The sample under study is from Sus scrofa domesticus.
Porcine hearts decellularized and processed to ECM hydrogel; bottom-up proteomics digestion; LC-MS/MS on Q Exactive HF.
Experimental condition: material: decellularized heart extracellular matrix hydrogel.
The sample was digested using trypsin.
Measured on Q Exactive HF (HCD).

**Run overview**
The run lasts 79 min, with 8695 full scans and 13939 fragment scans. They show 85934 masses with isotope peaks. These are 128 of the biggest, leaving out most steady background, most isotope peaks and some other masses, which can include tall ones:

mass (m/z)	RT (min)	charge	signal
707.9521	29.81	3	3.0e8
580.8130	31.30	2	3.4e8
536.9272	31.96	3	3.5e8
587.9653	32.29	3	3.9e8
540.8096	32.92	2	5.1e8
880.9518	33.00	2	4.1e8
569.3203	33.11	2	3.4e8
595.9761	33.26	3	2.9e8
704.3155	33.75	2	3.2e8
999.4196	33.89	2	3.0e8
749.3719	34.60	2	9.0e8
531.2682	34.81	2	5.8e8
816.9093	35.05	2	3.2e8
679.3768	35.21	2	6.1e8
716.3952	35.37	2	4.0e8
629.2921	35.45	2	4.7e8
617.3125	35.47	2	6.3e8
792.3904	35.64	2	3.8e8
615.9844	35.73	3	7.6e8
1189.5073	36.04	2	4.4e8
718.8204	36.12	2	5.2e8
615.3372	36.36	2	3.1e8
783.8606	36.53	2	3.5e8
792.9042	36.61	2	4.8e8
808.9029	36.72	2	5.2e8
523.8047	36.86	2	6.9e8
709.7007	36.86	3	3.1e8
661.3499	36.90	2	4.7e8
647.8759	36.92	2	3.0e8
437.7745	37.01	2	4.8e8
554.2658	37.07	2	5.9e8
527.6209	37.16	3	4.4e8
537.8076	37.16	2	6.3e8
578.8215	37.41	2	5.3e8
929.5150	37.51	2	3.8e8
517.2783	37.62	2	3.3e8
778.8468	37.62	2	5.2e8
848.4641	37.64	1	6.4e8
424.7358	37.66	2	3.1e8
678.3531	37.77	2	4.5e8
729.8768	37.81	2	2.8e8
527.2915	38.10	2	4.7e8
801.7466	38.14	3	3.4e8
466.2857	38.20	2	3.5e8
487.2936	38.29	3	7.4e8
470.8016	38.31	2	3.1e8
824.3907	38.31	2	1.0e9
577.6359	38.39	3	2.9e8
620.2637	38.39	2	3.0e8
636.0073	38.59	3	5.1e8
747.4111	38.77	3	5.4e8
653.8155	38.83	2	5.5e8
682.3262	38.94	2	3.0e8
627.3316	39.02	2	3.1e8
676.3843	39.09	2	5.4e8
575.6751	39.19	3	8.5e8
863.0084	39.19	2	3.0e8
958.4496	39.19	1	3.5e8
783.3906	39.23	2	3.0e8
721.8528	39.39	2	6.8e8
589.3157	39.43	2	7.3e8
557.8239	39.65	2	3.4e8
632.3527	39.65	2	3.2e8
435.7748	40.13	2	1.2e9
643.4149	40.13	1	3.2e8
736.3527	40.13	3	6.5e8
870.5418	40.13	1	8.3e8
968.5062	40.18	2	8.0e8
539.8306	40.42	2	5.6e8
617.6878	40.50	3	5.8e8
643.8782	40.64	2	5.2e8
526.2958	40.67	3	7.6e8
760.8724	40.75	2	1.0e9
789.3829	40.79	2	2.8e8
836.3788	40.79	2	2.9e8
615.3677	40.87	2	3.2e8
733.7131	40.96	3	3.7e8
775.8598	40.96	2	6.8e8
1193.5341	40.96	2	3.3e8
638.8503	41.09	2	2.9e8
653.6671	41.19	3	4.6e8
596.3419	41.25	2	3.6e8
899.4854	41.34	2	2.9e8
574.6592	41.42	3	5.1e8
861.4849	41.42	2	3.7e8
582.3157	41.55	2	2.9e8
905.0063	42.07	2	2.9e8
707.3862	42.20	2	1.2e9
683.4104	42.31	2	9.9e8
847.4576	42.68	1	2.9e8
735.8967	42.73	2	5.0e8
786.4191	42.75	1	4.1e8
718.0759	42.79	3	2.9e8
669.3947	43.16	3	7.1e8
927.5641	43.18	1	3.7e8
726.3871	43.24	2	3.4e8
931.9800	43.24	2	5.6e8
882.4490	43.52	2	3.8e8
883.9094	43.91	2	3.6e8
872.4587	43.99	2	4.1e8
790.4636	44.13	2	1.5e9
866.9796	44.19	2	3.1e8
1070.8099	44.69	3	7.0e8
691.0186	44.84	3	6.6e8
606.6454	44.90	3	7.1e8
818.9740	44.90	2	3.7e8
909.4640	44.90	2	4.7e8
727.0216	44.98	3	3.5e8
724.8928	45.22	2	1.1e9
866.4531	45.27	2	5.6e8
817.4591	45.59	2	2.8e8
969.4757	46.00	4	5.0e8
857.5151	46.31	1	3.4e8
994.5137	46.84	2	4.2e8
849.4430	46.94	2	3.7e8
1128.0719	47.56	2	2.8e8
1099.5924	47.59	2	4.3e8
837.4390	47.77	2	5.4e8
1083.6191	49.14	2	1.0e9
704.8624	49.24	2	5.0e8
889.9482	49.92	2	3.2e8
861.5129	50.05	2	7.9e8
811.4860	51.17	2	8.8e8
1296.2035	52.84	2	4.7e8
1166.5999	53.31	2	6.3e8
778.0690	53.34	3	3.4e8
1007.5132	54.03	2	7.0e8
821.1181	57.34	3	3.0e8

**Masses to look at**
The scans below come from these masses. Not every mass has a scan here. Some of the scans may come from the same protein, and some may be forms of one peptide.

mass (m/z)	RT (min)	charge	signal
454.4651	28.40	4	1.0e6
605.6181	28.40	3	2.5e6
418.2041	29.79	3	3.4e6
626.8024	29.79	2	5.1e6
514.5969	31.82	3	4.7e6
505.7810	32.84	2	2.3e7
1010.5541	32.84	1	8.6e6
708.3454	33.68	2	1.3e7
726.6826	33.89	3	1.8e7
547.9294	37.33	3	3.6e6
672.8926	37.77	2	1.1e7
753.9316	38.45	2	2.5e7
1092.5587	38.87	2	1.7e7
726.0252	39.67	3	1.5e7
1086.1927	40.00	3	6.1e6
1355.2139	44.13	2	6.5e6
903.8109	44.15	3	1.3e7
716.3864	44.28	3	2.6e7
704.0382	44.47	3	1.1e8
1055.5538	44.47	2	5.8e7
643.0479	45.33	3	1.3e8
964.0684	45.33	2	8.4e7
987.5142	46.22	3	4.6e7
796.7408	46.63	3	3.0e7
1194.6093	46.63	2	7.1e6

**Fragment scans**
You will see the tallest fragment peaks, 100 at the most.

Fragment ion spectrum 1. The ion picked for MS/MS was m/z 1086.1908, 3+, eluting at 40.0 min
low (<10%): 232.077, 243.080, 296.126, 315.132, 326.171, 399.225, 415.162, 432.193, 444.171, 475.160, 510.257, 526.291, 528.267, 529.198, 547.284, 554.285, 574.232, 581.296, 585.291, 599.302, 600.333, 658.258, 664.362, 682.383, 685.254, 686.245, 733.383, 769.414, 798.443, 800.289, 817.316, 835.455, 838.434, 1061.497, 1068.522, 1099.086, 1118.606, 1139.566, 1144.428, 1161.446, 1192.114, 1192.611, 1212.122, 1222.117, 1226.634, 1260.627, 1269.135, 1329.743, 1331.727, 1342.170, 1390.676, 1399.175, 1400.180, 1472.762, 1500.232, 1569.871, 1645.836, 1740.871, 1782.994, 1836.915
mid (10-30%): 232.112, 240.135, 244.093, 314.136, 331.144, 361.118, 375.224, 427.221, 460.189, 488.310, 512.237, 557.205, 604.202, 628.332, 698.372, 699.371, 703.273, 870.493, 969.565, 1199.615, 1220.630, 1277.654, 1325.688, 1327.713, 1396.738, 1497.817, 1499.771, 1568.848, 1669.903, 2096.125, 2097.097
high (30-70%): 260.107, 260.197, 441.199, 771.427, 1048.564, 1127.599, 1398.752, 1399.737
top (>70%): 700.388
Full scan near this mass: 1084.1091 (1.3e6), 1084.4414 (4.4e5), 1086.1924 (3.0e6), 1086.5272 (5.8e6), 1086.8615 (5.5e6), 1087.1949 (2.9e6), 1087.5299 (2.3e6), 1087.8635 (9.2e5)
Marked peaks:
m/z 260.20: y2 +LK
m/z 375.22: y3 +D
m/z 488.31: y4 +L
m/z 700.39: y6 +PD
m/z 771.43: y7 +A
m/z 870.49: y8 +V
m/z 969.57: y9 +V
m/z 1199.62: y11 +DD
m/z 1327.71: y12 +K
m/z 664.36: y12++
m/z 1398.75: y13 +A
m/z 1497.82: y14 +V
m/z 1568.85: y15 +A
m/z 1669.90: y16 +T
m/z 835.46: y16++
m/z 1782.99: y17 +I
m/z 2096.13: y20 +PSE
m/z 1048.56: y20++
m/z 1099.09: y21++ +T
m/z 1127.60: y22++ +G
m/z 1192.11: y23++ +E
m/z 1220.63: y24++ +G
m/z 1277.65: y25++ +N
m/z 1342.17: y26++ +E
m/z 260.11: b2 +VC[Carbamidomethyl]
m/z 331.14: b3 +A
m/z 460.19: b4 +E
m/z 574.23: b5 +N
m/z 703.27: b6 +E
m/z 817.32: b7 +N
m/z 1161.45: b11
m/z 682.38: y6-H2O
m/z 1212.12: y24-NH3++
m/z 1269.14: y25-NH3++
m/z 1390.68: y27-NH3++
m/z 557.21: b5-NH3
m/z 685.25: b6-H2O
m/z 686.25: b6-NH3
m/z 800.29: b7-NH3
m/z 1144.43: b11-NH3
m/z 232.11: a2
m/z 432.19: a4
m/z 232.08: C[Carbamidomethyl]A internal
m/z 244.09: EN internal
m/z 296.13: PSE-H2O internal
m/z 314.14: PSE internal
m/z 315.13: AEN internal
m/z 326.17: PDL internal
m/z 361.12: C[Carbamidomethyl]AE internal
m/z 427.22: PSEI internal
m/z 441.20: PDLD internal
m/z 444.17: AENE internal
m/z 475.16: C[Carbamidomethyl]AEN internal
m/z 528.27: PSEIT internal
m/z 554.29: PDLDL internal
m/z 599.30: PSEITA internal
m/z 1192.61: y23++ M+1
Shortlist:
1) VC[Carbamidomethyl]AENENGEGTPSEITAVAKDDVVAPDLDLK (99%)

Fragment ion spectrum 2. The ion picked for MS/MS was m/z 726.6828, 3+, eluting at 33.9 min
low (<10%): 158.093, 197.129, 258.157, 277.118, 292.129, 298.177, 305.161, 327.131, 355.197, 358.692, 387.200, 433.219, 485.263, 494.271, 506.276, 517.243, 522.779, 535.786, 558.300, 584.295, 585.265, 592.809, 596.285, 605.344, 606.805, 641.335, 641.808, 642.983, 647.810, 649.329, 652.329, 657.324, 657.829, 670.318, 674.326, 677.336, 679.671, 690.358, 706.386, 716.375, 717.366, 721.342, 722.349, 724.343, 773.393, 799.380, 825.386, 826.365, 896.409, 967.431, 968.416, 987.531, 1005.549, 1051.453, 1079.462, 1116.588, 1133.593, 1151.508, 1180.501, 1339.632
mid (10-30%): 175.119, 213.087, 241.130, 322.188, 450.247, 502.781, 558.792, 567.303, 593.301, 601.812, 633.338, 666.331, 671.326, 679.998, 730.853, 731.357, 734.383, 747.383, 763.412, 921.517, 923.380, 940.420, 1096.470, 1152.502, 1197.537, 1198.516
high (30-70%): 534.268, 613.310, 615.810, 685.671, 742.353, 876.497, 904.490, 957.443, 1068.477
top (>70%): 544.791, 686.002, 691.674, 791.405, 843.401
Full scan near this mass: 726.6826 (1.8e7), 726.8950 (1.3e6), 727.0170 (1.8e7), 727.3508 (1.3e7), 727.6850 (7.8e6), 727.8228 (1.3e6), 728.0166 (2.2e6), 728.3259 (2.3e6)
Marked peaks: none made
Shortlist: unidentified

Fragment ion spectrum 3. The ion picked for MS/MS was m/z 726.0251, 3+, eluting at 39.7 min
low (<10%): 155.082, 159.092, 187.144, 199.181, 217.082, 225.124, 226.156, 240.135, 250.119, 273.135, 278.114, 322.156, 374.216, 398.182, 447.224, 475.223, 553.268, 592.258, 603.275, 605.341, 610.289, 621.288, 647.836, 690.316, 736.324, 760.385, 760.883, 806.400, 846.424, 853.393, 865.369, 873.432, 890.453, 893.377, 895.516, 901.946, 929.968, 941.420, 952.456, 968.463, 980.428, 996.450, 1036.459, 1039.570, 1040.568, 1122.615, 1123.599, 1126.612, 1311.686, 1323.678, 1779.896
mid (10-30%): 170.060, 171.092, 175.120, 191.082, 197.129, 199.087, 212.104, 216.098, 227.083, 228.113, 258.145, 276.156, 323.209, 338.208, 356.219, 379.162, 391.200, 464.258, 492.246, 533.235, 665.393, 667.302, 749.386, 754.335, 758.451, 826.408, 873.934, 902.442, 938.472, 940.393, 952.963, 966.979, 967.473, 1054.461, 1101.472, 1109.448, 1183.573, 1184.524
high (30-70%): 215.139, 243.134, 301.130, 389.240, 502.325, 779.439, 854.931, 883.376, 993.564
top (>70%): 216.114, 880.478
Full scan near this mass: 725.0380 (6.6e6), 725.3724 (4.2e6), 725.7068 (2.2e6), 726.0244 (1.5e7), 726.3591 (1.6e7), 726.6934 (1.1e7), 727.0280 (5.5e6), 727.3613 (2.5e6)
Marked peaks:
m/z 276.16: y2 +EK
m/z 389.24: y3 +L
m/z 502.33: y4 +I
m/z 665.39: y5 +Y
m/z 779.44: y6 +N
m/z 880.48: y7 +T
m/z 993.56: y8 +I
m/z 1122.62: y9 +E
m/z 1323.68: y12 +GGS
m/z 938.47: y17++
m/z 966.98: y18++ +G
m/z 301.13: b2 +[Carbamidomethyl]-WG
m/z 398.18: b3 +P
m/z 853.39: b7
m/z 1054.46: b10 +GGS
m/z 592.26: b11++ +E
m/z 258.15: y2-H2O
m/z 929.97: y17-NH3++
m/z 893.38: b8-NH3
m/z 1036.46: b10-H2O
m/z 690.32: b13-H2O++
m/z 216.11: a1
m/z 273.14: a2
m/z 323.21: PPK internal
m/z 338.21: ILE-H2O internal
m/z 356.22: ILE internal
m/z 379.16: TNY internal
m/z 391.20: NYI internal
m/z 492.25: ITNY internal
m/z 159.09: immonium W
m/z 967.47: y18++ M+1
Shortlist:
1) [Carbamidomethyl]-WGPPKDDGGSEITNYILEK (85%)

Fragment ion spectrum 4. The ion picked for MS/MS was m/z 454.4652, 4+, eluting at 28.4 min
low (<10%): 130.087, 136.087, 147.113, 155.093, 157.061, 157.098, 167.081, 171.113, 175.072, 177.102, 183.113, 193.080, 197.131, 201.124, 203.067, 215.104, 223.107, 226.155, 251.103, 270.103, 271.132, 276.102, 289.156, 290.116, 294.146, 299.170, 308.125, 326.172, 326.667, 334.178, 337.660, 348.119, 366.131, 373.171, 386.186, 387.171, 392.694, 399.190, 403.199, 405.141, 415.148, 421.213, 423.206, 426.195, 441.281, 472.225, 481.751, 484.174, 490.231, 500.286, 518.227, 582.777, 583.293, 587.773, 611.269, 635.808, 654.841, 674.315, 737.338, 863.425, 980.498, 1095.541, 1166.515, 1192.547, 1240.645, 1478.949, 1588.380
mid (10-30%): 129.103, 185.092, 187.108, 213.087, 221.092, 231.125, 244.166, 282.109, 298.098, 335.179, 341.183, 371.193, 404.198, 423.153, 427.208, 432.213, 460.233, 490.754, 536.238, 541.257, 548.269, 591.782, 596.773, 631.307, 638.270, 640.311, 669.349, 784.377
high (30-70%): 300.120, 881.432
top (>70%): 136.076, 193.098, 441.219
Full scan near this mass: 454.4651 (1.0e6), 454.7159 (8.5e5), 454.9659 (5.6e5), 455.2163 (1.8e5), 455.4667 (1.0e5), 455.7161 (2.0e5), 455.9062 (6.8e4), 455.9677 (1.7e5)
Marked peaks:
m/z 147.11: y1 +K
m/z 244.17: y2 +P
m/z 404.20: y3 +C[Carbamidomethyl]
m/z 541.26: y4 +H
m/z 271.13: y4++
m/z 669.35: y5 +K
m/z 335.18: y5++
m/z 784.38: y6 +D
m/z 392.69: y6++
m/z 881.43: y7 +P
m/z 441.22: y7++
m/z 980.50: y8 +V
m/z 490.75: y8++
m/z 1095.54: y9 +D
m/z 548.27: y9++
m/z 591.78: y10++ +S
m/z 640.31: y11++ +P
m/z 427.21: y11+++
m/z 426.20: y15++++
m/z 171.11: b2 +IG
m/z 334.18: b3 +Y
m/z 421.21: b4 +S
m/z 536.24: b5 +D
m/z 129.10: y1-H2O
m/z 130.09: y1-NH3
m/z 226.16: y2-H2O
m/z 386.19: y3-H2O
m/z 387.17: y3-NH3
m/z 326.67: y5-NH3++
m/z 863.43: y7-H2O
m/z 432.21: y7-H2O++
m/z 481.75: y8-H2O++
m/z 582.78: y10-H2O++
m/z 631.31: y11-H2O++
m/z 403.20: b4-H2O
m/z 518.23: b5-H2O
m/z 157.10: PS-CO internal
m/z 167.08: PS-H2O internal
m/z 175.07: SD-CO internal
m/z 185.09: PS internal
m/z 187.11: DV-CO internal
m/z 193.10: GY-CO internal
m/z 197.13: VP internal
m/z 203.07: SD internal
m/z 213.09: DP internal
m/z 215.10: DV internal
m/z 221.09: GY internal
m/z 223.11: YS-CO internal
m/z 251.10: YS internal
m/z 270.10: HC[Carbamidomethyl]-CO internal
m/z 282.11: SDP-H2O internal
m/z 290.12: GYS-H2O internal
m/z 298.10: HC[Carbamidomethyl] internal
m/z 300.12: SDP internal
m/z 308.13: GYS internal
m/z 341.18: PDK internal
m/z 348.12: YSD-H2O internal
m/z 366.13: YSD internal
m/z 399.19: PSDV internal
m/z 415.15: DPSD internal
m/z 423.15: GYSD internal
m/z 611.27: PSDVPD internal
m/z 638.27: PDKHC[Carbamidomethyl] internal
m/z 136.08: immonium Y
Shortlist:
1) IGYSDPSDVPDKHC[Carbamidomethyl]PK (99%)

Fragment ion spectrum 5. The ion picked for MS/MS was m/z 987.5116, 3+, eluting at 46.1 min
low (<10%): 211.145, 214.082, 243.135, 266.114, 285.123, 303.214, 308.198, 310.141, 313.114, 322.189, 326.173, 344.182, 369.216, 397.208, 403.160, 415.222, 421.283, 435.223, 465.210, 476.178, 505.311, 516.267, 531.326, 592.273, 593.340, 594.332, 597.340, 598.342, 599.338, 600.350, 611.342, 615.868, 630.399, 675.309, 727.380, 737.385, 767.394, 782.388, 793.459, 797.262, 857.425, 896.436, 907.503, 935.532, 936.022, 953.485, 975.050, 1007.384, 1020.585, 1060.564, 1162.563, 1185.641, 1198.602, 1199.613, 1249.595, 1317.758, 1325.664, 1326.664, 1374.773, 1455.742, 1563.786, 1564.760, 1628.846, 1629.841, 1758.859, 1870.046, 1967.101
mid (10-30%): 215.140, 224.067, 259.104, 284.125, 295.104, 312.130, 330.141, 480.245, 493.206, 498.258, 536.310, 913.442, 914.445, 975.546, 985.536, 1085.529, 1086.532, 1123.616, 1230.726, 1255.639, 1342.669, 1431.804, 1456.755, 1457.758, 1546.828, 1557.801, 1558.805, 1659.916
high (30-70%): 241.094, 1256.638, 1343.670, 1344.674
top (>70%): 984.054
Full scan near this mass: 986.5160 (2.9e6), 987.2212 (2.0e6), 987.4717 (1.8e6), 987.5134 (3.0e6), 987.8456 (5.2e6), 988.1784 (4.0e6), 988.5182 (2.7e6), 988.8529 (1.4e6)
Marked peaks:
m/z 303.21: y2 +KR
m/z 531.33: y4 +VE
m/z 630.40: y5 +V
m/z 793.46: y6 +Y
m/z 907.50: y7 +N
m/z 1020.59: y8 +I
m/z 1230.73: y10 +PI
m/z 615.87: y10++
m/z 1317.76: y11 +S
m/z 1374.77: y12 +G
m/z 1431.80: y13 +G
m/z 1546.83: y14 +D
m/z 1659.92: y15 +I
m/z 1870.05: y17 +PI
m/z 935.53: y17++
m/z 1967.10: y18 +P
m/z 984.05: y18++
m/z 259.10: b2 +[Carbamidomethyl]-NS
m/z 330.14: b3 +A
m/z 493.21: b4 +Y
m/z 592.27: b5 +V
m/z 975.05: y18-H2O++
m/z 975.55: y18-NH3++
m/z 241.09: b2-H2O
m/z 312.13: b3-H2O
m/z 313.11: b3-NH3
m/z 476.18: b4-NH3
m/z 675.31: b6-H2O
m/z 465.21: a4
m/z 308.20: PPI internal
m/z 310.14: DPP internal
m/z 403.16: TWD internal
m/z 421.28: PPII internal
m/z 435.22: AYVT internal
m/z 536.31: PPIID internal
Shortlist:
1) [Carbamidomethyl]-NSAYVTWDPPIIDGGSPIINYVVEKR (75%)

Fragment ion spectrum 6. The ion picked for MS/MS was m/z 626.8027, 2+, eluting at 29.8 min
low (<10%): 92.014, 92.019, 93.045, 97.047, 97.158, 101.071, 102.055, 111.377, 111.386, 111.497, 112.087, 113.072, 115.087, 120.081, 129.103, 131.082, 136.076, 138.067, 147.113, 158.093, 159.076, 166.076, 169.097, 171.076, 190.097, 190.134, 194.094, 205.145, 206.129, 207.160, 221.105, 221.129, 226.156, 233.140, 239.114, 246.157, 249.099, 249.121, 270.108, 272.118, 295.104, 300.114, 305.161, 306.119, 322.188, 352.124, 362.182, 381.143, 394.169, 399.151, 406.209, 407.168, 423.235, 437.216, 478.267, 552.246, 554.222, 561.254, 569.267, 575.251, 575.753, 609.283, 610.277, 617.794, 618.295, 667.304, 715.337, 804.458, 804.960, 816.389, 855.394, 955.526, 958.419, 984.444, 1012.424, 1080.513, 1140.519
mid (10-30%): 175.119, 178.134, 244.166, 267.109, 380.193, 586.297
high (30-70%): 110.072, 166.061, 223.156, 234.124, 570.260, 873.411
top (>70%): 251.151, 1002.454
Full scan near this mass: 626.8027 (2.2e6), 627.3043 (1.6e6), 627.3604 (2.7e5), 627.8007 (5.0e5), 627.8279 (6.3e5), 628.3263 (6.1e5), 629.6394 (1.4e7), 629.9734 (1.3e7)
Marked peaks:
m/z 175.12: y1 +R
m/z 322.19: y2 +F
m/z 423.24: y3 +T
m/z 586.30: y4 +Y
m/z 715.34: y5 +E
m/z 816.39: y6 +T
m/z 873.41: y7 +G
m/z 1002.45: y8 +E
m/z 570.26: y9++ +H
m/z 251.15: b2 +LH
m/z 380.19: b3 +E
m/z 437.22: b4 +G
m/z 667.30: b6 +TE
m/z 158.09: y1-NH3
m/z 305.16: y2-NH3
m/z 406.21: y3-NH3
m/z 569.27: y4-NH3
m/z 855.39: y7-H2O
m/z 984.44: y8-H2O
m/z 561.25: y9-H2O++
m/z 233.14: b2-H2O
m/z 362.18: b3-H2O
m/z 223.16: a2
m/z 617.79: p-H2O++
m/z 618.30: p-NH3++
m/z 131.08: GT-CO internal
m/z 159.08: GT internal
m/z 221.13: TF-CO internal
m/z 239.11: HE-CO internal
m/z 249.10: HE-H2O internal
m/z 249.12: TF internal
m/z 267.11: HE internal
m/z 102.06: immonium E
m/z 110.07: immonium H
m/z 112.09: immonium R-NH3
m/z 120.08: immonium F
m/z 136.08: immonium Y
Shortlist:
1) LHEGTEYTFR (99%)

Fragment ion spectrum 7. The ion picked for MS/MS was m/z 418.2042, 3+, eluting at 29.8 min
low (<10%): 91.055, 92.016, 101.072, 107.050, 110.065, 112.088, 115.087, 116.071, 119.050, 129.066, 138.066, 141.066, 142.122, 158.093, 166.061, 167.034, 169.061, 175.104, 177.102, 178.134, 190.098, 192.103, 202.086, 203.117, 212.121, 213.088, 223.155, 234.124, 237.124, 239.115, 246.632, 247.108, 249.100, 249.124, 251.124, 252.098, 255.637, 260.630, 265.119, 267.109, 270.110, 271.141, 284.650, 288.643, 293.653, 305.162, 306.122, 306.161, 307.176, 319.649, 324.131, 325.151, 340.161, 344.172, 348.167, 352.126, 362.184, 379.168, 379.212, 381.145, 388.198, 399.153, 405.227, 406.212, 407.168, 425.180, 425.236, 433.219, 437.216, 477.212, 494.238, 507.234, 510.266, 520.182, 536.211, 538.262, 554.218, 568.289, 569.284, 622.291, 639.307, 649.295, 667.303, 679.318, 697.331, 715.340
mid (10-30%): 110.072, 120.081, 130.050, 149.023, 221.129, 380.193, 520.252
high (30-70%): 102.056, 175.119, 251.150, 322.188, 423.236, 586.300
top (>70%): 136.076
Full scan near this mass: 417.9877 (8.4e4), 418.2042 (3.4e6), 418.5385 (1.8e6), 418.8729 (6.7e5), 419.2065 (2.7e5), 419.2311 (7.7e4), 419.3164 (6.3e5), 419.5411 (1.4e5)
The same neutral mass as scan 6, in a different charge state and at about the same time. Recurring here: that scan's b3, b4, b6, y1, y2, y3, y4 and y5.
Marked peaks:
m/z 175.12: y1 +R
m/z 322.19: y2 +F
m/z 423.24: y3 +T
m/z 212.12: y3++
m/z 586.30: y4 +Y
m/z 293.65: y4++
m/z 715.34: y5 +E
m/z 251.15: b2 +LH
m/z 380.19: b3 +E
m/z 437.22: b4 +G
m/z 538.26: b5 +T
m/z 667.30: b6 +E
m/z 158.09: y1-NH3
m/z 305.16: y2-NH3
m/z 405.23: y3-H2O
m/z 406.21: y3-NH3
m/z 203.12: y3-H2O++
m/z 568.29: y4-H2O
m/z 284.65: y4-H2O++
m/z 697.33: y5-H2O
m/z 362.18: b3-H2O
m/z 520.25: b5-H2O
m/z 260.63: b5-H2O++
m/z 649.30: b6-H2O
m/z 325.15: b6-H2O++
m/z 223.16: a2
m/z 510.27: a5
m/z 639.31: a6
m/z 221.13: TF-CO internal
m/z 237.12: YT-CO internal
m/z 239.12: HE-CO internal
m/z 247.11: YT-H2O internal
m/z 249.10: HE-H2O internal
m/z 249.12: TF internal
m/z 265.12: YT internal
m/z 267.11: HE internal
m/z 306.12: HEG-H2O internal
m/z 324.13: HEG internal
m/z 425.18: HEGT internal
m/z 102.06: immonium E
m/z 110.07: immonium H
m/z 112.09: immonium R-NH3
m/z 120.08: immonium F
m/z 136.08: immonium Y
Shortlist:
1) LHEGTEYTFR (99%)

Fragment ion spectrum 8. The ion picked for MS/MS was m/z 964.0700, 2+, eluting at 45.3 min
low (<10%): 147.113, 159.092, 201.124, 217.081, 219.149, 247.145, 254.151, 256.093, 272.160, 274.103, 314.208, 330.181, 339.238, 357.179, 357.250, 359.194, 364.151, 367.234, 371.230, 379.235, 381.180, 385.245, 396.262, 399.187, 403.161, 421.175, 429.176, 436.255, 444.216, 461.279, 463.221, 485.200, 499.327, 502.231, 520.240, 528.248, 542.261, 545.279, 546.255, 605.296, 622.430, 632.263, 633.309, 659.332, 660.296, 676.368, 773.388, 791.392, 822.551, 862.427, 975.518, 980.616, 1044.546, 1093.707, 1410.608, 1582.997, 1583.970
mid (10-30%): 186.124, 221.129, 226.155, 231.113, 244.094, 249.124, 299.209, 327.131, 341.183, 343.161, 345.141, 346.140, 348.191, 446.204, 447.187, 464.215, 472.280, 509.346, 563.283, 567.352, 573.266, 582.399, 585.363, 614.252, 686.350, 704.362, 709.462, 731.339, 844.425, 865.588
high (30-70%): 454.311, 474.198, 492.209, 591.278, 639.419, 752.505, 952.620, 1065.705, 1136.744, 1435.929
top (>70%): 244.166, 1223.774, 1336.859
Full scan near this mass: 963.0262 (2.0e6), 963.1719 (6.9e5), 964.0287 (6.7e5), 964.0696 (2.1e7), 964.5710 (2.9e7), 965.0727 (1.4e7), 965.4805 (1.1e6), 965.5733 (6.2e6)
Marked peaks:
m/z 147.11: y1 +K
m/z 244.17: y2 +P
m/z 357.25: y3 +L
m/z 582.40: y5 +KP
m/z 639.42: y6 +G
m/z 752.51: y7 +L
m/z 865.59: y8 +I
m/z 952.62: y9 +S
m/z 1065.71: y10 +I
m/z 1136.74: y11 +A
m/z 1223.77: y12 +S
m/z 1336.86: y13 +L
m/z 1435.93: y14 +V
m/z 1583.00: y15 +F
m/z 244.09: b3 +AGD
m/z 345.14: b4 +T
m/z 492.21: b5 +F
m/z 591.28: b6 +V
m/z 704.36: b7 +L
m/z 791.39: b8 +S
m/z 862.43: b9 +A
m/z 975.52: b10 +I
m/z 226.16: y2-H2O
m/z 339.24: y3-H2O
m/z 709.46: y14-H2O++
m/z 327.13: b4-H2O
m/z 474.20: b5-H2O
m/z 573.27: b6-H2O
m/z 686.35: b7-H2O
m/z 773.39: b8-H2O
m/z 844.43: b9-H2O
m/z 1044.55: b11-H2O
m/z 464.22: a5
m/z 563.28: a6
m/z 676.37: a7
m/z 186.12: GK internal
m/z 201.12: LS internal
m/z 217.08: DT internal
m/z 219.15: FV-CO internal
m/z 221.13: TF-CO internal
m/z 231.11: TF-H2O internal
m/z 247.15: FV internal
m/z 249.12: TF internal
m/z 254.15: LSA-H2O internal
m/z 256.09: GDT-H2O internal
m/z 272.16: LSA internal
m/z 274.10: GDT internal
m/z 299.21: LGK internal
m/z 314.21: ISI internal
m/z 330.18: TFV-H2O internal
m/z 346.14: DTF-H2O internal
m/z 348.19: TFV internal
m/z 359.19: SAIS internal
m/z 364.15: DTF internal
m/z 371.23: VLSA internal
m/z 385.25: LSAI internal
m/z 396.26: LGKP internal
m/z 421.18: GDTF internal
m/z 461.28: TFVL internal
m/z 463.22: DTFV internal
Shortlist:
1) AGDTFVLSAISILGKPLPK (99%)

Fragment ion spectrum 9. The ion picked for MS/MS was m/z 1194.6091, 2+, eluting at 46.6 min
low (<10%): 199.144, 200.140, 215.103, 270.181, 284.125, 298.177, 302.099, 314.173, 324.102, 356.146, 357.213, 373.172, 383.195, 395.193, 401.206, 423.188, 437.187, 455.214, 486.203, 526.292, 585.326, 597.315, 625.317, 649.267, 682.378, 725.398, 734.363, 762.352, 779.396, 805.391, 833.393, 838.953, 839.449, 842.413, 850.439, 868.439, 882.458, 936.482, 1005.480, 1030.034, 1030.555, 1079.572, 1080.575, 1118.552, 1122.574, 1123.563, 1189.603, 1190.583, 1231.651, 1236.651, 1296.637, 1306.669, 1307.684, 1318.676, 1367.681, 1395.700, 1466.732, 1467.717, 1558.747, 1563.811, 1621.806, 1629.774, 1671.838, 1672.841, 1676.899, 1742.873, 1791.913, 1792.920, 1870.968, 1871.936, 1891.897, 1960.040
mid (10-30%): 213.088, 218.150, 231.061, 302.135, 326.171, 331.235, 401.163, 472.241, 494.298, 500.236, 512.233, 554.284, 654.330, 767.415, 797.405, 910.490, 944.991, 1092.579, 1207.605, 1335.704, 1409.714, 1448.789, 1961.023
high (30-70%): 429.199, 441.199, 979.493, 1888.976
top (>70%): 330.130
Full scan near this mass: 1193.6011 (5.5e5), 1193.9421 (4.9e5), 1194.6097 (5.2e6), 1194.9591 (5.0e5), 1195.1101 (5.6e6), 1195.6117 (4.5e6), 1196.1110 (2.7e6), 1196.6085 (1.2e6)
Marked peaks:
m/z 218.15: y2 +AK
m/z 331.24: y3 +L
m/z 494.30: y4 +Y
m/z 654.33: y5 +C[Carbamidomethyl]
m/z 767.42: y6 +L
m/z 979.49: y8 +PD
m/z 1092.58: y9 +I
m/z 1207.61: y10 +D
m/z 1335.70: y11 +K
m/z 1448.79: y12 +L
m/z 1563.81: y13 +D
m/z 1676.90: y14 +L
m/z 838.95: y14++
m/z 1791.91: y15 +D
m/z 1888.98: y16 +P
m/z 944.99: y16++
m/z 1079.57: y19++ +VVA
m/z 231.06: b2 +DD
m/z 330.13: b3 +V
m/z 429.20: b4 +V
m/z 500.24: b5 +A
m/z 1296.64: b12
m/z 1409.71: b13 +I
m/z 1621.81: b15 +PD
m/z 200.14: y2-H2O
m/z 1189.60: y10-H2O
m/z 1190.58: y10-NH3
m/z 1318.68: y11-NH3
m/z 1870.97: y16-H2O
m/z 1871.94: y16-NH3
m/z 936.48: y16-NH3++
m/z 302.14: a3
m/z 401.21: a4
m/z 472.24: a5
m/z 199.14: VV internal
m/z 213.09: PD internal
m/z 215.10: DV internal
m/z 270.18: VVA internal
m/z 284.13: APD internal
m/z 314.17: DVV internal
m/z 324.10: C[Carbamidomethyl]Y internal
m/z 326.17: PDL internal
m/z 357.21: DLK internal
m/z 383.20: VAPD internal
m/z 437.19: LC[Carbamidomethyl]Y internal
m/z 441.20: PDLD internal
m/z 486.20: PDLC[Carbamidomethyl] internal
m/z 554.28: PDLDL internal
m/z 649.27: PDLC[Carbamidomethyl]Y internal
m/z 682.38: PDLDLK internal
m/z 762.35: PDLC[Carbamidomethyl]YL internal
m/z 839.45: y14++ M+1
m/z 1792.92: y15 M+1
Shortlist:
1) DDVVAPDLDLKDIPDLC[Carbamidomethyl]YLAK (99%)

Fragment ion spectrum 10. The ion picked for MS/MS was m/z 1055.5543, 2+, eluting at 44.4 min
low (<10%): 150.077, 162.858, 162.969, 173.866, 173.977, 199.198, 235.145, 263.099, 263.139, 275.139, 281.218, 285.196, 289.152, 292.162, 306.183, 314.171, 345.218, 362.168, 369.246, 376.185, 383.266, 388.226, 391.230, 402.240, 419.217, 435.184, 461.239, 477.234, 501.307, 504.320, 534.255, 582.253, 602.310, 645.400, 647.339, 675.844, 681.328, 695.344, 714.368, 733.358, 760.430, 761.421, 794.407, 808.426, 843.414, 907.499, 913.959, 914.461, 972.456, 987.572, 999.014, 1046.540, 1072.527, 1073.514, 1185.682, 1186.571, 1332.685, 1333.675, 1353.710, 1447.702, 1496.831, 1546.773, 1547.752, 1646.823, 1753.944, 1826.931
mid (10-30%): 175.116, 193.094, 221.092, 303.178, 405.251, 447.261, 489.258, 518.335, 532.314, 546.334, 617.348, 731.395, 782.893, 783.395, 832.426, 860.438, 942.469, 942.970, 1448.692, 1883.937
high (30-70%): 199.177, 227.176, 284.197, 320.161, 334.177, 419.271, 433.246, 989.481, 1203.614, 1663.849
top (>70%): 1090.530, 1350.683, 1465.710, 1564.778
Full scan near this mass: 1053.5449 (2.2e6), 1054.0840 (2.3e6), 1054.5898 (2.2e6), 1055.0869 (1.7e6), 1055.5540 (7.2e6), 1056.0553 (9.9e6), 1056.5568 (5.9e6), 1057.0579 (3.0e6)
Marked peaks:
m/z 303.18: y2 +QR
m/z 489.26: y3 +W
m/z 617.35: y4 +K
m/z 731.40: y5 +N
m/z 860.44: y6 +E
m/z 989.48: y7 +E
m/z 1090.53: y8 +T
m/z 1203.61: y9 +L
m/z 602.31: y9++
m/z 1350.68: y10 +F
m/z 675.84: y10++
m/z 1465.71: y11 +D
m/z 733.36: y11++
m/z 1564.78: y12 +V
m/z 782.89: y12++
m/z 1663.85: y13 +V
m/z 832.43: y13++
m/z 913.96: y14++ +Y
m/z 1883.94: y15 +G
m/z 942.47: y15++
m/z 999.01: y16++ +I
m/z 227.18: b2 +II
m/z 284.20: b3 +G
m/z 447.26: b4 +Y
m/z 546.33: b5 +V
m/z 645.40: b6 +V
m/z 760.43: b7 +D
m/z 907.50: b8 +F
m/z 714.37: y5-NH3
m/z 843.41: y6-NH3
m/z 972.46: y7-NH3
m/z 1072.53: y8-H2O
m/z 1447.70: y11-H2O
m/z 1448.69: y11-NH3
m/z 1546.77: y12-H2O
m/z 1547.75: y12-NH3
m/z 1646.82: y13-NH3
m/z 518.34: a5
m/z 1046.54: p-H2O++
m/z 221.09: GY internal
m/z 235.15: YV-CO internal
m/z 263.14: YV internal
m/z 314.17: VVD internal
m/z 320.16: GYV internal
m/z 334.18: IGY internal
m/z 376.19: DFL internal
m/z 433.25: IGYV internal
m/z 461.24: VVDF internal
m/z 477.23: YVVD internal
m/z 783.40: y12++ M+1
m/z 914.46: y14++ M+1
m/z 942.97: y15++ M+1
Shortlist:
1) IIGYVVDFLTEENKWQR (99%)

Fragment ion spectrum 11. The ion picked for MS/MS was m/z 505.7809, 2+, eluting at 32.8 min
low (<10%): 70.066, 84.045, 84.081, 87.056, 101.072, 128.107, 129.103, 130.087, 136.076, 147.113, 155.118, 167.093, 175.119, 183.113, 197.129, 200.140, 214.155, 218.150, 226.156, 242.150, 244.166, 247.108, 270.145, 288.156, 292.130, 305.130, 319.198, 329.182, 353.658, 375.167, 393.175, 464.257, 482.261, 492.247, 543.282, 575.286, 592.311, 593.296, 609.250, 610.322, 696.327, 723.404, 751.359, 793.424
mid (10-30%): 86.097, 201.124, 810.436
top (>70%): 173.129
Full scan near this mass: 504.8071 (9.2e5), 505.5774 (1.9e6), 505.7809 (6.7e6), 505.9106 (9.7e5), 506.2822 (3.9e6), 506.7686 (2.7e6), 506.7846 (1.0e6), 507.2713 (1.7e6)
Marked peaks:
m/z 147.11: y1 +K
m/z 218.15: y2 +A
m/z 319.20: y3 +T
m/z 482.26: y4 +Y
m/z 610.32: y5 +Q
m/z 723.40: y6 +L
m/z 810.44: y7 +S
m/z 201.12: b2 +SL
m/z 288.16: b3 +S
m/z 129.10: y1-H2O
m/z 130.09: y1-NH3
m/z 200.14: y2-H2O
m/z 592.31: y5-H2O
m/z 593.30: y5-NH3
m/z 183.11: b2-H2O
m/z 270.15: b3-H2O
m/z 173.13: a2
m/z 214.16: LQ-CO internal
m/z 242.15: LQ internal
m/z 292.13: QY internal
m/z 329.18: SLQ internal
m/z 375.17: QYT-H2O internal
m/z 393.18: QYT internal
m/z 492.25: SLQY internal
m/z 84.05: immonium Q-NH3
m/z 84.08: immonium K-NH3
m/z 86.10: immonium L/I
m/z 101.07: immonium Q
m/z 136.08: immonium Y
Shortlist:
1) SLSLQYTAK (99%)

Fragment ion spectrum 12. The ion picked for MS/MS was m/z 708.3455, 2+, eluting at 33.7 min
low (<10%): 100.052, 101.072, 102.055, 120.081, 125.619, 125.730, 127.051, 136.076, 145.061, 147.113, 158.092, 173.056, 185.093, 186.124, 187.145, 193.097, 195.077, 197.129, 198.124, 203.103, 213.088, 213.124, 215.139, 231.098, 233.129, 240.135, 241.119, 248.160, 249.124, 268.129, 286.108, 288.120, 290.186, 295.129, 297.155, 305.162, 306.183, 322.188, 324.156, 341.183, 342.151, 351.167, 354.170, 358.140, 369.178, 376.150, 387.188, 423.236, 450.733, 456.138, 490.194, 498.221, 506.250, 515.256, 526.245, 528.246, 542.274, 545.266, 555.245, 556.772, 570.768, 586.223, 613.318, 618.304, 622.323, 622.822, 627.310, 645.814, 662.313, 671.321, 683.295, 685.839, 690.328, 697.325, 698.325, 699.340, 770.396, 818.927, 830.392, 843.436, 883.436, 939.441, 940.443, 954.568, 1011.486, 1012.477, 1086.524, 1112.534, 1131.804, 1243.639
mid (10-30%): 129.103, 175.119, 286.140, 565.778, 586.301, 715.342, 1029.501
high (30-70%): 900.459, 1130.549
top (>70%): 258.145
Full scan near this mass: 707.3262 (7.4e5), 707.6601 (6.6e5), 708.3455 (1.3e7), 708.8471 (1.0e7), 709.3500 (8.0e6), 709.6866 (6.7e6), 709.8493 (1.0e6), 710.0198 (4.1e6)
Marked peaks:
m/z 175.12: y1 +R
m/z 322.19: y2 +F
m/z 423.24: y3 +T
m/z 586.30: y4 +Y
m/z 715.34: y5 +E
m/z 843.44: y6 +K
m/z 900.46: y7 +G
m/z 450.73: y7++
m/z 1029.50: y8 +E
m/z 515.26: y8++
m/z 1130.55: y9 +T
m/z 565.78: y9++
m/z 1243.64: y10 +L
m/z 622.32: y10++
m/z 173.06: b1 +[Carbamidomethyl]-D
m/z 286.14: b2 +L
m/z 387.19: b3 +T
m/z 830.39: b7
m/z 158.09: y1-NH3
m/z 305.16: y2-NH3
m/z 697.33: y5-H2O
m/z 883.44: y7-NH3
m/z 1011.49: y8-H2O
m/z 1012.48: y8-NH3
m/z 506.25: y8-H2O++
m/z 1112.53: y9-H2O
m/z 556.77: y9-H2O++
m/z 613.32: y10-H2O++
m/z 268.13: b2-H2O
m/z 369.18: b3-H2O
m/z 498.22: b4-H2O
m/z 555.25: b5-H2O
m/z 145.06: a1
m/z 258.15: a2
m/z 699.34: p-H2O++
m/z 186.12: GK internal
m/z 187.15: LT-CO internal
m/z 197.13: LT-H2O internal
m/z 203.10: TE-CO internal
m/z 213.09: TE-H2O internal
m/z 215.14: LT internal
m/z 231.10: TE internal
m/z 249.12: TF internal
m/z 288.12: TEG internal
m/z 102.06: immonium E
m/z 120.08: immonium F
m/z 136.08: immonium Y
m/z 622.82: y10++ M+1
Shortlist:
1) [Carbamidomethyl]-DLTEGKEYTFR (85%)

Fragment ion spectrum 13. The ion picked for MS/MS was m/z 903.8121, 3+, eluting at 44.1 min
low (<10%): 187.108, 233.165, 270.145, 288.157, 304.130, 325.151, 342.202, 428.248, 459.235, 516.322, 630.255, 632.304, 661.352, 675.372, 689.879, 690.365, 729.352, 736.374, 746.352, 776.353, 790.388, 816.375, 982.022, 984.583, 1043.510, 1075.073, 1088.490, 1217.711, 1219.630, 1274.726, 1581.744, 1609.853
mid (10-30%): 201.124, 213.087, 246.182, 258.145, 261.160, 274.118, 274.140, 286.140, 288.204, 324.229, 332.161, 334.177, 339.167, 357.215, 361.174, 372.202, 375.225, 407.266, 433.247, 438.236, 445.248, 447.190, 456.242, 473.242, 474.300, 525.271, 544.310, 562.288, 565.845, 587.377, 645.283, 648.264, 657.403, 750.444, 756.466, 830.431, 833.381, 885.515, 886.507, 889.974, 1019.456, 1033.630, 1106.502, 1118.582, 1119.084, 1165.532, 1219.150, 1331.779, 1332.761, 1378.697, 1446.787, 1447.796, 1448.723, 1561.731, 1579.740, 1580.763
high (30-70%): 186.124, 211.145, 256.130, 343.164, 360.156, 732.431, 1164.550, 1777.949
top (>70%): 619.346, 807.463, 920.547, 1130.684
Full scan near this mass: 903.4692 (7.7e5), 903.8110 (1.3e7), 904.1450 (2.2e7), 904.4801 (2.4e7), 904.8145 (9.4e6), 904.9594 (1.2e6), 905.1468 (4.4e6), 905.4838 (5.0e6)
Marked peaks:
m/z 246.18: y2 +VK
m/z 375.23: y3 +E
m/z 587.38: y5 +LV
m/z 750.44: y6 +Y
m/z 807.46: y7 +G
m/z 920.55: y8 +I
m/z 1033.63: y9 +I
m/z 1130.68: y10 +P
m/z 565.85: y10++
m/z 1217.71: y11 +S
m/z 1446.79: y14 +DGG
m/z 1609.85: y15 +Y
m/z 1777.95: y17 +PA
m/z 1075.07: y20++ +WGK
m/z 274.14: b3 +SSV
m/z 361.17: b4 +S
m/z 1579.74: b16
m/z 357.22: y3-H2O
m/z 732.43: y6-H2O
m/z 256.13: b3-H2O
m/z 343.16: b4-H2O
m/z 456.24: b5-H2O
m/z 729.35: b7-H2O
m/z 1561.73: b16-H2O
m/z 186.12: GK internal
m/z 187.11: SV internal
m/z 201.12: SL internal
m/z 211.15: PI internal
m/z 270.15: SLS-H2O internal
m/z 274.12: SW internal
m/z 288.16: SLS internal
m/z 324.23: PII internal
m/z 332.16: PAY internal
m/z 334.18: IGY internal
m/z 342.20: LVE internal
m/z 372.20: WGK internal
m/z 433.25: GYLV internal
m/z 447.19: PAYD internal
m/z 459.24: SWGK internal
m/z 544.31: PIIGY internal
m/z 657.40: PIIGYL internal
m/z 1447.80: y14 M+1
Shortlist:
1) SSVSLSWGKPAYDGGSPIIGYLVEVK (99%)

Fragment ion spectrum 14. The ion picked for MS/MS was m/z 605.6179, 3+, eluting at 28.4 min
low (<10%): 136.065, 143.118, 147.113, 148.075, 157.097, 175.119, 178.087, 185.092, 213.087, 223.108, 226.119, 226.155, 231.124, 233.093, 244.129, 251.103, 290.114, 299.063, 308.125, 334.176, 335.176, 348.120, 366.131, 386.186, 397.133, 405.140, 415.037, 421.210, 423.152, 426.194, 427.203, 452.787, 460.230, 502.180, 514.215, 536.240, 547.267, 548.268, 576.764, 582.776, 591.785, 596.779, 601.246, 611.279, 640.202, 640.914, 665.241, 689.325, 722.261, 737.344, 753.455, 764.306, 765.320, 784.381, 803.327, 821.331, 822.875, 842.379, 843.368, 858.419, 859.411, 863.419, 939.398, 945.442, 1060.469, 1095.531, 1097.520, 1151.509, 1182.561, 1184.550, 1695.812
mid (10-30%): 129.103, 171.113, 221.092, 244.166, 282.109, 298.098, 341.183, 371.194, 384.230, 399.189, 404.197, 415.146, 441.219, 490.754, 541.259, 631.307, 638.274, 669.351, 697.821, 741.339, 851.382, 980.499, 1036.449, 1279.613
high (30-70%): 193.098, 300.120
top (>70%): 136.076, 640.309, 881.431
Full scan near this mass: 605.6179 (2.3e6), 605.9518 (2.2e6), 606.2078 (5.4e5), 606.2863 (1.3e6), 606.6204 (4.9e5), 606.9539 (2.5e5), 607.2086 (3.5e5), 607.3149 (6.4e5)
The same neutral mass as scan 4, in a different charge state and at about the same time. The peaks in common include scan 4's y7, y7++, y8, y8++, y9, y9++, y10++ and y11++.
Marked peaks:
m/z 147.11: y1 +K
m/z 244.17: y2 +P
m/z 404.20: y3 +C[Carbamidomethyl]
m/z 541.26: y4 +H
m/z 669.35: y5 +K
m/z 335.18: y5++
m/z 784.38: y6 +D
m/z 881.43: y7 +P
m/z 441.22: y7++
m/z 980.50: y8 +V
m/z 490.75: y8++
m/z 1095.53: y9 +D
m/z 548.27: y9++
m/z 1182.56: y10 +S
m/z 591.79: y10++
m/z 1279.61: y11 +P
m/z 640.31: y11++
m/z 697.82: y12++ +D
m/z 741.34: y13++ +S
m/z 822.88: y14++ +Y
m/z 851.38: y15++ +G
m/z 171.11: b2 +IG
m/z 334.18: b3 +Y
m/z 421.21: b4 +S
m/z 536.24: b5 +D
m/z 129.10: y1-H2O
m/z 226.16: y2-H2O
m/z 386.19: y3-H2O
m/z 863.42: y7-H2O
m/z 582.78: y10-H2O++
m/z 631.31: y11-H2O++
m/z 842.38: y15-H2O++
m/z 143.12: a2
m/z 157.10: PS-CO internal
m/z 185.09: PS internal
m/z 193.10: GY-CO internal
m/z 213.09: DP internal
m/z 221.09: GY internal
m/z 223.11: YS-CO internal
m/z 233.09: YS-H2O internal
m/z 244.13: DK internal
m/z 251.10: YS internal
m/z 282.11: SDP-H2O internal
m/z 290.11: GYS-H2O internal
m/z 298.10: HC[Carbamidomethyl] internal
m/z 300.12: SDP internal
m/z 308.13: GYS internal
m/z 341.18: PDK internal
m/z 348.12: YSD-H2O internal
m/z 366.13: YSD internal
m/z 399.19: PSDV internal
m/z 415.15: DPSD internal
m/z 423.15: GYSD internal
m/z 426.19: KHC[Carbamidomethyl] internal
m/z 638.27: PDKHC[Carbamidomethyl] internal
m/z 136.08: immonium Y
Shortlist:
1) IGYSDPSDVPDKHC[Carbamidomethyl]PK (99%)

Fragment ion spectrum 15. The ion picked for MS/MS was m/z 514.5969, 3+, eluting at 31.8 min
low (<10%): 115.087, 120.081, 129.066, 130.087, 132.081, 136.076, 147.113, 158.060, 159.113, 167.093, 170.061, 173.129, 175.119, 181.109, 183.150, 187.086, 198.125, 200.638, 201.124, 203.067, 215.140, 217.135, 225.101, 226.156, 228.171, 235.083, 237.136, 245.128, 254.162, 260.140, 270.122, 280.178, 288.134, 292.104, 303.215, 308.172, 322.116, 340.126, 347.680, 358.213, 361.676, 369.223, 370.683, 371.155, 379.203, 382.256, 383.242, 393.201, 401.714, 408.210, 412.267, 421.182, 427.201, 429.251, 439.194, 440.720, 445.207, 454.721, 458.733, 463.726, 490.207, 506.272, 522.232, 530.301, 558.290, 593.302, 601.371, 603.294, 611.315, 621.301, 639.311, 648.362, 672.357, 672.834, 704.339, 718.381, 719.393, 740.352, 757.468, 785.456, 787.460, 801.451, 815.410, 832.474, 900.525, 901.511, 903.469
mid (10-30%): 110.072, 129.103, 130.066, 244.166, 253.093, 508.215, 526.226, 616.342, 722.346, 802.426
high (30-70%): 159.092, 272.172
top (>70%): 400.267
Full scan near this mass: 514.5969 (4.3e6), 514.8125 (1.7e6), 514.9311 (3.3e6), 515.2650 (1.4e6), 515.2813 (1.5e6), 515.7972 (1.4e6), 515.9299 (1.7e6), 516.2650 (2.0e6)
Marked peaks:
m/z 147.11: y1 +K
m/z 303.22: y2 +R
m/z 400.27: y3 +P
m/z 200.64: y3++
m/z 616.34: y5 +TD
m/z 802.43: y6 +W
m/z 401.71: y6++
m/z 903.47: y7 +T
m/z 253.09: b2 +HD
m/z 340.13: b3 +S
m/z 439.19: b4 +V
m/z 526.23: b5 +S
m/z 639.31: b6 +L
m/z 740.35: b7 +T
m/z 370.68: b7++
m/z 463.73: b8++ +W
m/z 129.10: y1-H2O
m/z 130.09: y1-NH3
m/z 382.26: y3-H2O
m/z 383.24: y3-NH3
m/z 393.20: y6-NH3++
m/z 235.08: b2-H2O
m/z 322.12: b3-H2O
m/z 421.18: b4-H2O
m/z 508.22: b5-H2O
m/z 621.30: b6-H2O
m/z 722.35: b7-H2O
m/z 361.68: b7-H2O++
m/z 454.72: b8-H2O++
m/z 225.10: a2
m/z 611.32: a6
m/z 173.13: SL-CO internal
m/z 201.12: SL internal
m/z 203.07: DS internal
m/z 215.14: LT internal
m/z 254.16: PR internal
m/z 260.14: TW-CO internal
m/z 270.12: TW-H2O internal
m/z 288.13: TW internal
m/z 110.07: immonium H
m/z 159.09: immonium W
Shortlist:
1) HDSVSLTWTDPRK (99%)

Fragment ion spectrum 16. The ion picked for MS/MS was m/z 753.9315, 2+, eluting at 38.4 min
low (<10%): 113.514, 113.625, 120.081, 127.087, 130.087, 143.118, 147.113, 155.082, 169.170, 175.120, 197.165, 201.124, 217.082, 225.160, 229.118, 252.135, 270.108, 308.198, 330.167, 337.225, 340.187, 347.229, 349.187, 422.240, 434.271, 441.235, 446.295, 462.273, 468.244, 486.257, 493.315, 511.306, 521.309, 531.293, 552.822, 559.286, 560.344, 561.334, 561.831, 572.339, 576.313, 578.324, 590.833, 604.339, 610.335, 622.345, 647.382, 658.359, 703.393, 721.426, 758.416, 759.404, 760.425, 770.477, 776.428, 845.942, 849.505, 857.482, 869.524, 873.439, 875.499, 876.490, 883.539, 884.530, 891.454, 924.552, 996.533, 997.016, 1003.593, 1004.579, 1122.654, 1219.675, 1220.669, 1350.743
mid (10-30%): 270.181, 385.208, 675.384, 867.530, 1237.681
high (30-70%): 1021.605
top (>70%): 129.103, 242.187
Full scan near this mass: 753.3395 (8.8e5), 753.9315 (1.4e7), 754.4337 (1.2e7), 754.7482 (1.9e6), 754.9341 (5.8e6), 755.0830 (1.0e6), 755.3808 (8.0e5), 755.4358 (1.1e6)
Marked peaks:
m/z 147.11: y1 +K
m/z 347.23: y3 +TV
m/z 446.30: y4 +V
m/z 560.34: y5 +N
m/z 770.48: y7 +PI
m/z 867.53: y8 +P
m/z 434.27: y8++
m/z 924.55: y9 +G
m/z 1021.61: y10 +P
m/z 511.31: y10++
m/z 1122.65: y11 +T
m/z 561.83: y11++
m/z 1237.68: y12 +D
m/z 270.18: b2 +[Carbamidomethyl]-VL
m/z 385.21: b3 +D
m/z 486.26: b4 +T
m/z 130.09: y1-NH3
m/z 1003.59: y10-H2O
m/z 1004.58: y10-NH3
m/z 552.82: y11-H2O++
m/z 1219.68: y12-H2O
m/z 610.34: y12-H2O++
m/z 468.24: b4-H2O
m/z 129.10: a1
m/z 242.19: a2
m/z 127.09: PG-CO internal
m/z 155.08: PG internal
m/z 201.12: VT internal
m/z 217.08: DT internal
m/z 229.12: LD internal
m/z 252.14: PGP internal
m/z 308.20: PPI internal
m/z 330.17: LDT internal
m/z 349.19: PGPP internal
m/z 422.24: PPIN internal
m/z 462.27: PGPPI internal
m/z 521.31: PPINV internal
m/z 576.31: PGPPIN internal
m/z 1220.67: y12-H2O M+1
Shortlist:
1) [Carbamidomethyl]-VLDTPGPPINVTVK (65%)

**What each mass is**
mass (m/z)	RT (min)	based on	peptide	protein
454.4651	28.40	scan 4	IGYSDPSDVPDKHC[Carbamidomethyl]PK	Titin (A0A8D0P1X1)
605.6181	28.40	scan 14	IGYSDPSDVPDKHC[Carbamidomethyl]PK	Titin (A0A8D0P1X1)
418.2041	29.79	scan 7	LHEGTEYTFR	Titin (A0A8D0P1X1)
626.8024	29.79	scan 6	LHEGTEYTFR	Titin (A0A8D0P1X1)
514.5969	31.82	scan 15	HDSVSLTWTDPRK	Titin (A0A8D0P1X1)
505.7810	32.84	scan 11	SLSLQYTAK	Titin (A0A8D0P1X1)
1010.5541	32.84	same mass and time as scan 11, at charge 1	SLSLQYTAK	Titin (A0A8D0P1X1)
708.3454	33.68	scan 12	[Carbamidomethyl]-DLTEGKEYTFR	Titin (A0A8D0P1X1)
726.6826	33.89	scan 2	unassigned	-
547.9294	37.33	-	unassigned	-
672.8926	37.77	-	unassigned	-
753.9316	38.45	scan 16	[Carbamidomethyl]-VLDTPGPPINVTVK (uncertain)	Titin (A0A8D0P1X1), if the peptide is right
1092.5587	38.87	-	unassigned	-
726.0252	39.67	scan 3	[Carbamidomethyl]-WGPPKDDGGSEITNYILEK	Titin (A0A8D0P1X1)
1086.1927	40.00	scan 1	VC[Carbamidomethyl]AENENGEGTPSEITAVAKDDVVAPDLDLK	Titin (A0A8D0P1X1)
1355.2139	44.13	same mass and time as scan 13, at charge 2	SSVSLSWGKPAYDGGSPIIGYLVEVK	Titin (A0A8D0P1X1)
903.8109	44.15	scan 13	SSVSLSWGKPAYDGGSPIIGYLVEVK	Titin (A0A8D0P1X1)
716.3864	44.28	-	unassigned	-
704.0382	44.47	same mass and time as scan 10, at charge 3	IIGYVVDFLTEENKWQR	Titin (A0A8D0P1X1)
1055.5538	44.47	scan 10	IIGYVVDFLTEENKWQR	Titin (A0A8D0P1X1)
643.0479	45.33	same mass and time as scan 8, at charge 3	AGDTFVLSAISILGKPLPK	Titin (A0A8D0P1X1)
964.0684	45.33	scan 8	AGDTFVLSAISILGKPLPK	Titin (A0A8D0P1X1)
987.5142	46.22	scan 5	[Carbamidomethyl]-NSAYVTWDPPIIDGGSPIINYVVEKR (uncertain)	Titin (A0A8D0P1X1), if the peptide is right
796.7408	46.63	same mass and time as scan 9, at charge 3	DDVVAPDLDLKDIPDLC[Carbamidomethyl]YLAK	Titin (A0A8D0P1X1)
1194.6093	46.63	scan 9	DDVVAPDLDLKDIPDLC[Carbamidomethyl]YLAK	Titin (A0A8D0P1X1)

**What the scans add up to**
- Scans 1, 3, 4, 6, 7, 8, 9, 10, 11, 12, 13, 14 and 15: 11 peptides of Titin (A0A8D0P1X1). These scans cover residues 13211-13236, 13278-13293, 13523-13539, 13543-13603, 13705-13723, 13748-13757, 13797-13809 and 14000-14018 of its 27034 residues. Scans 5 and 16 may belong here too.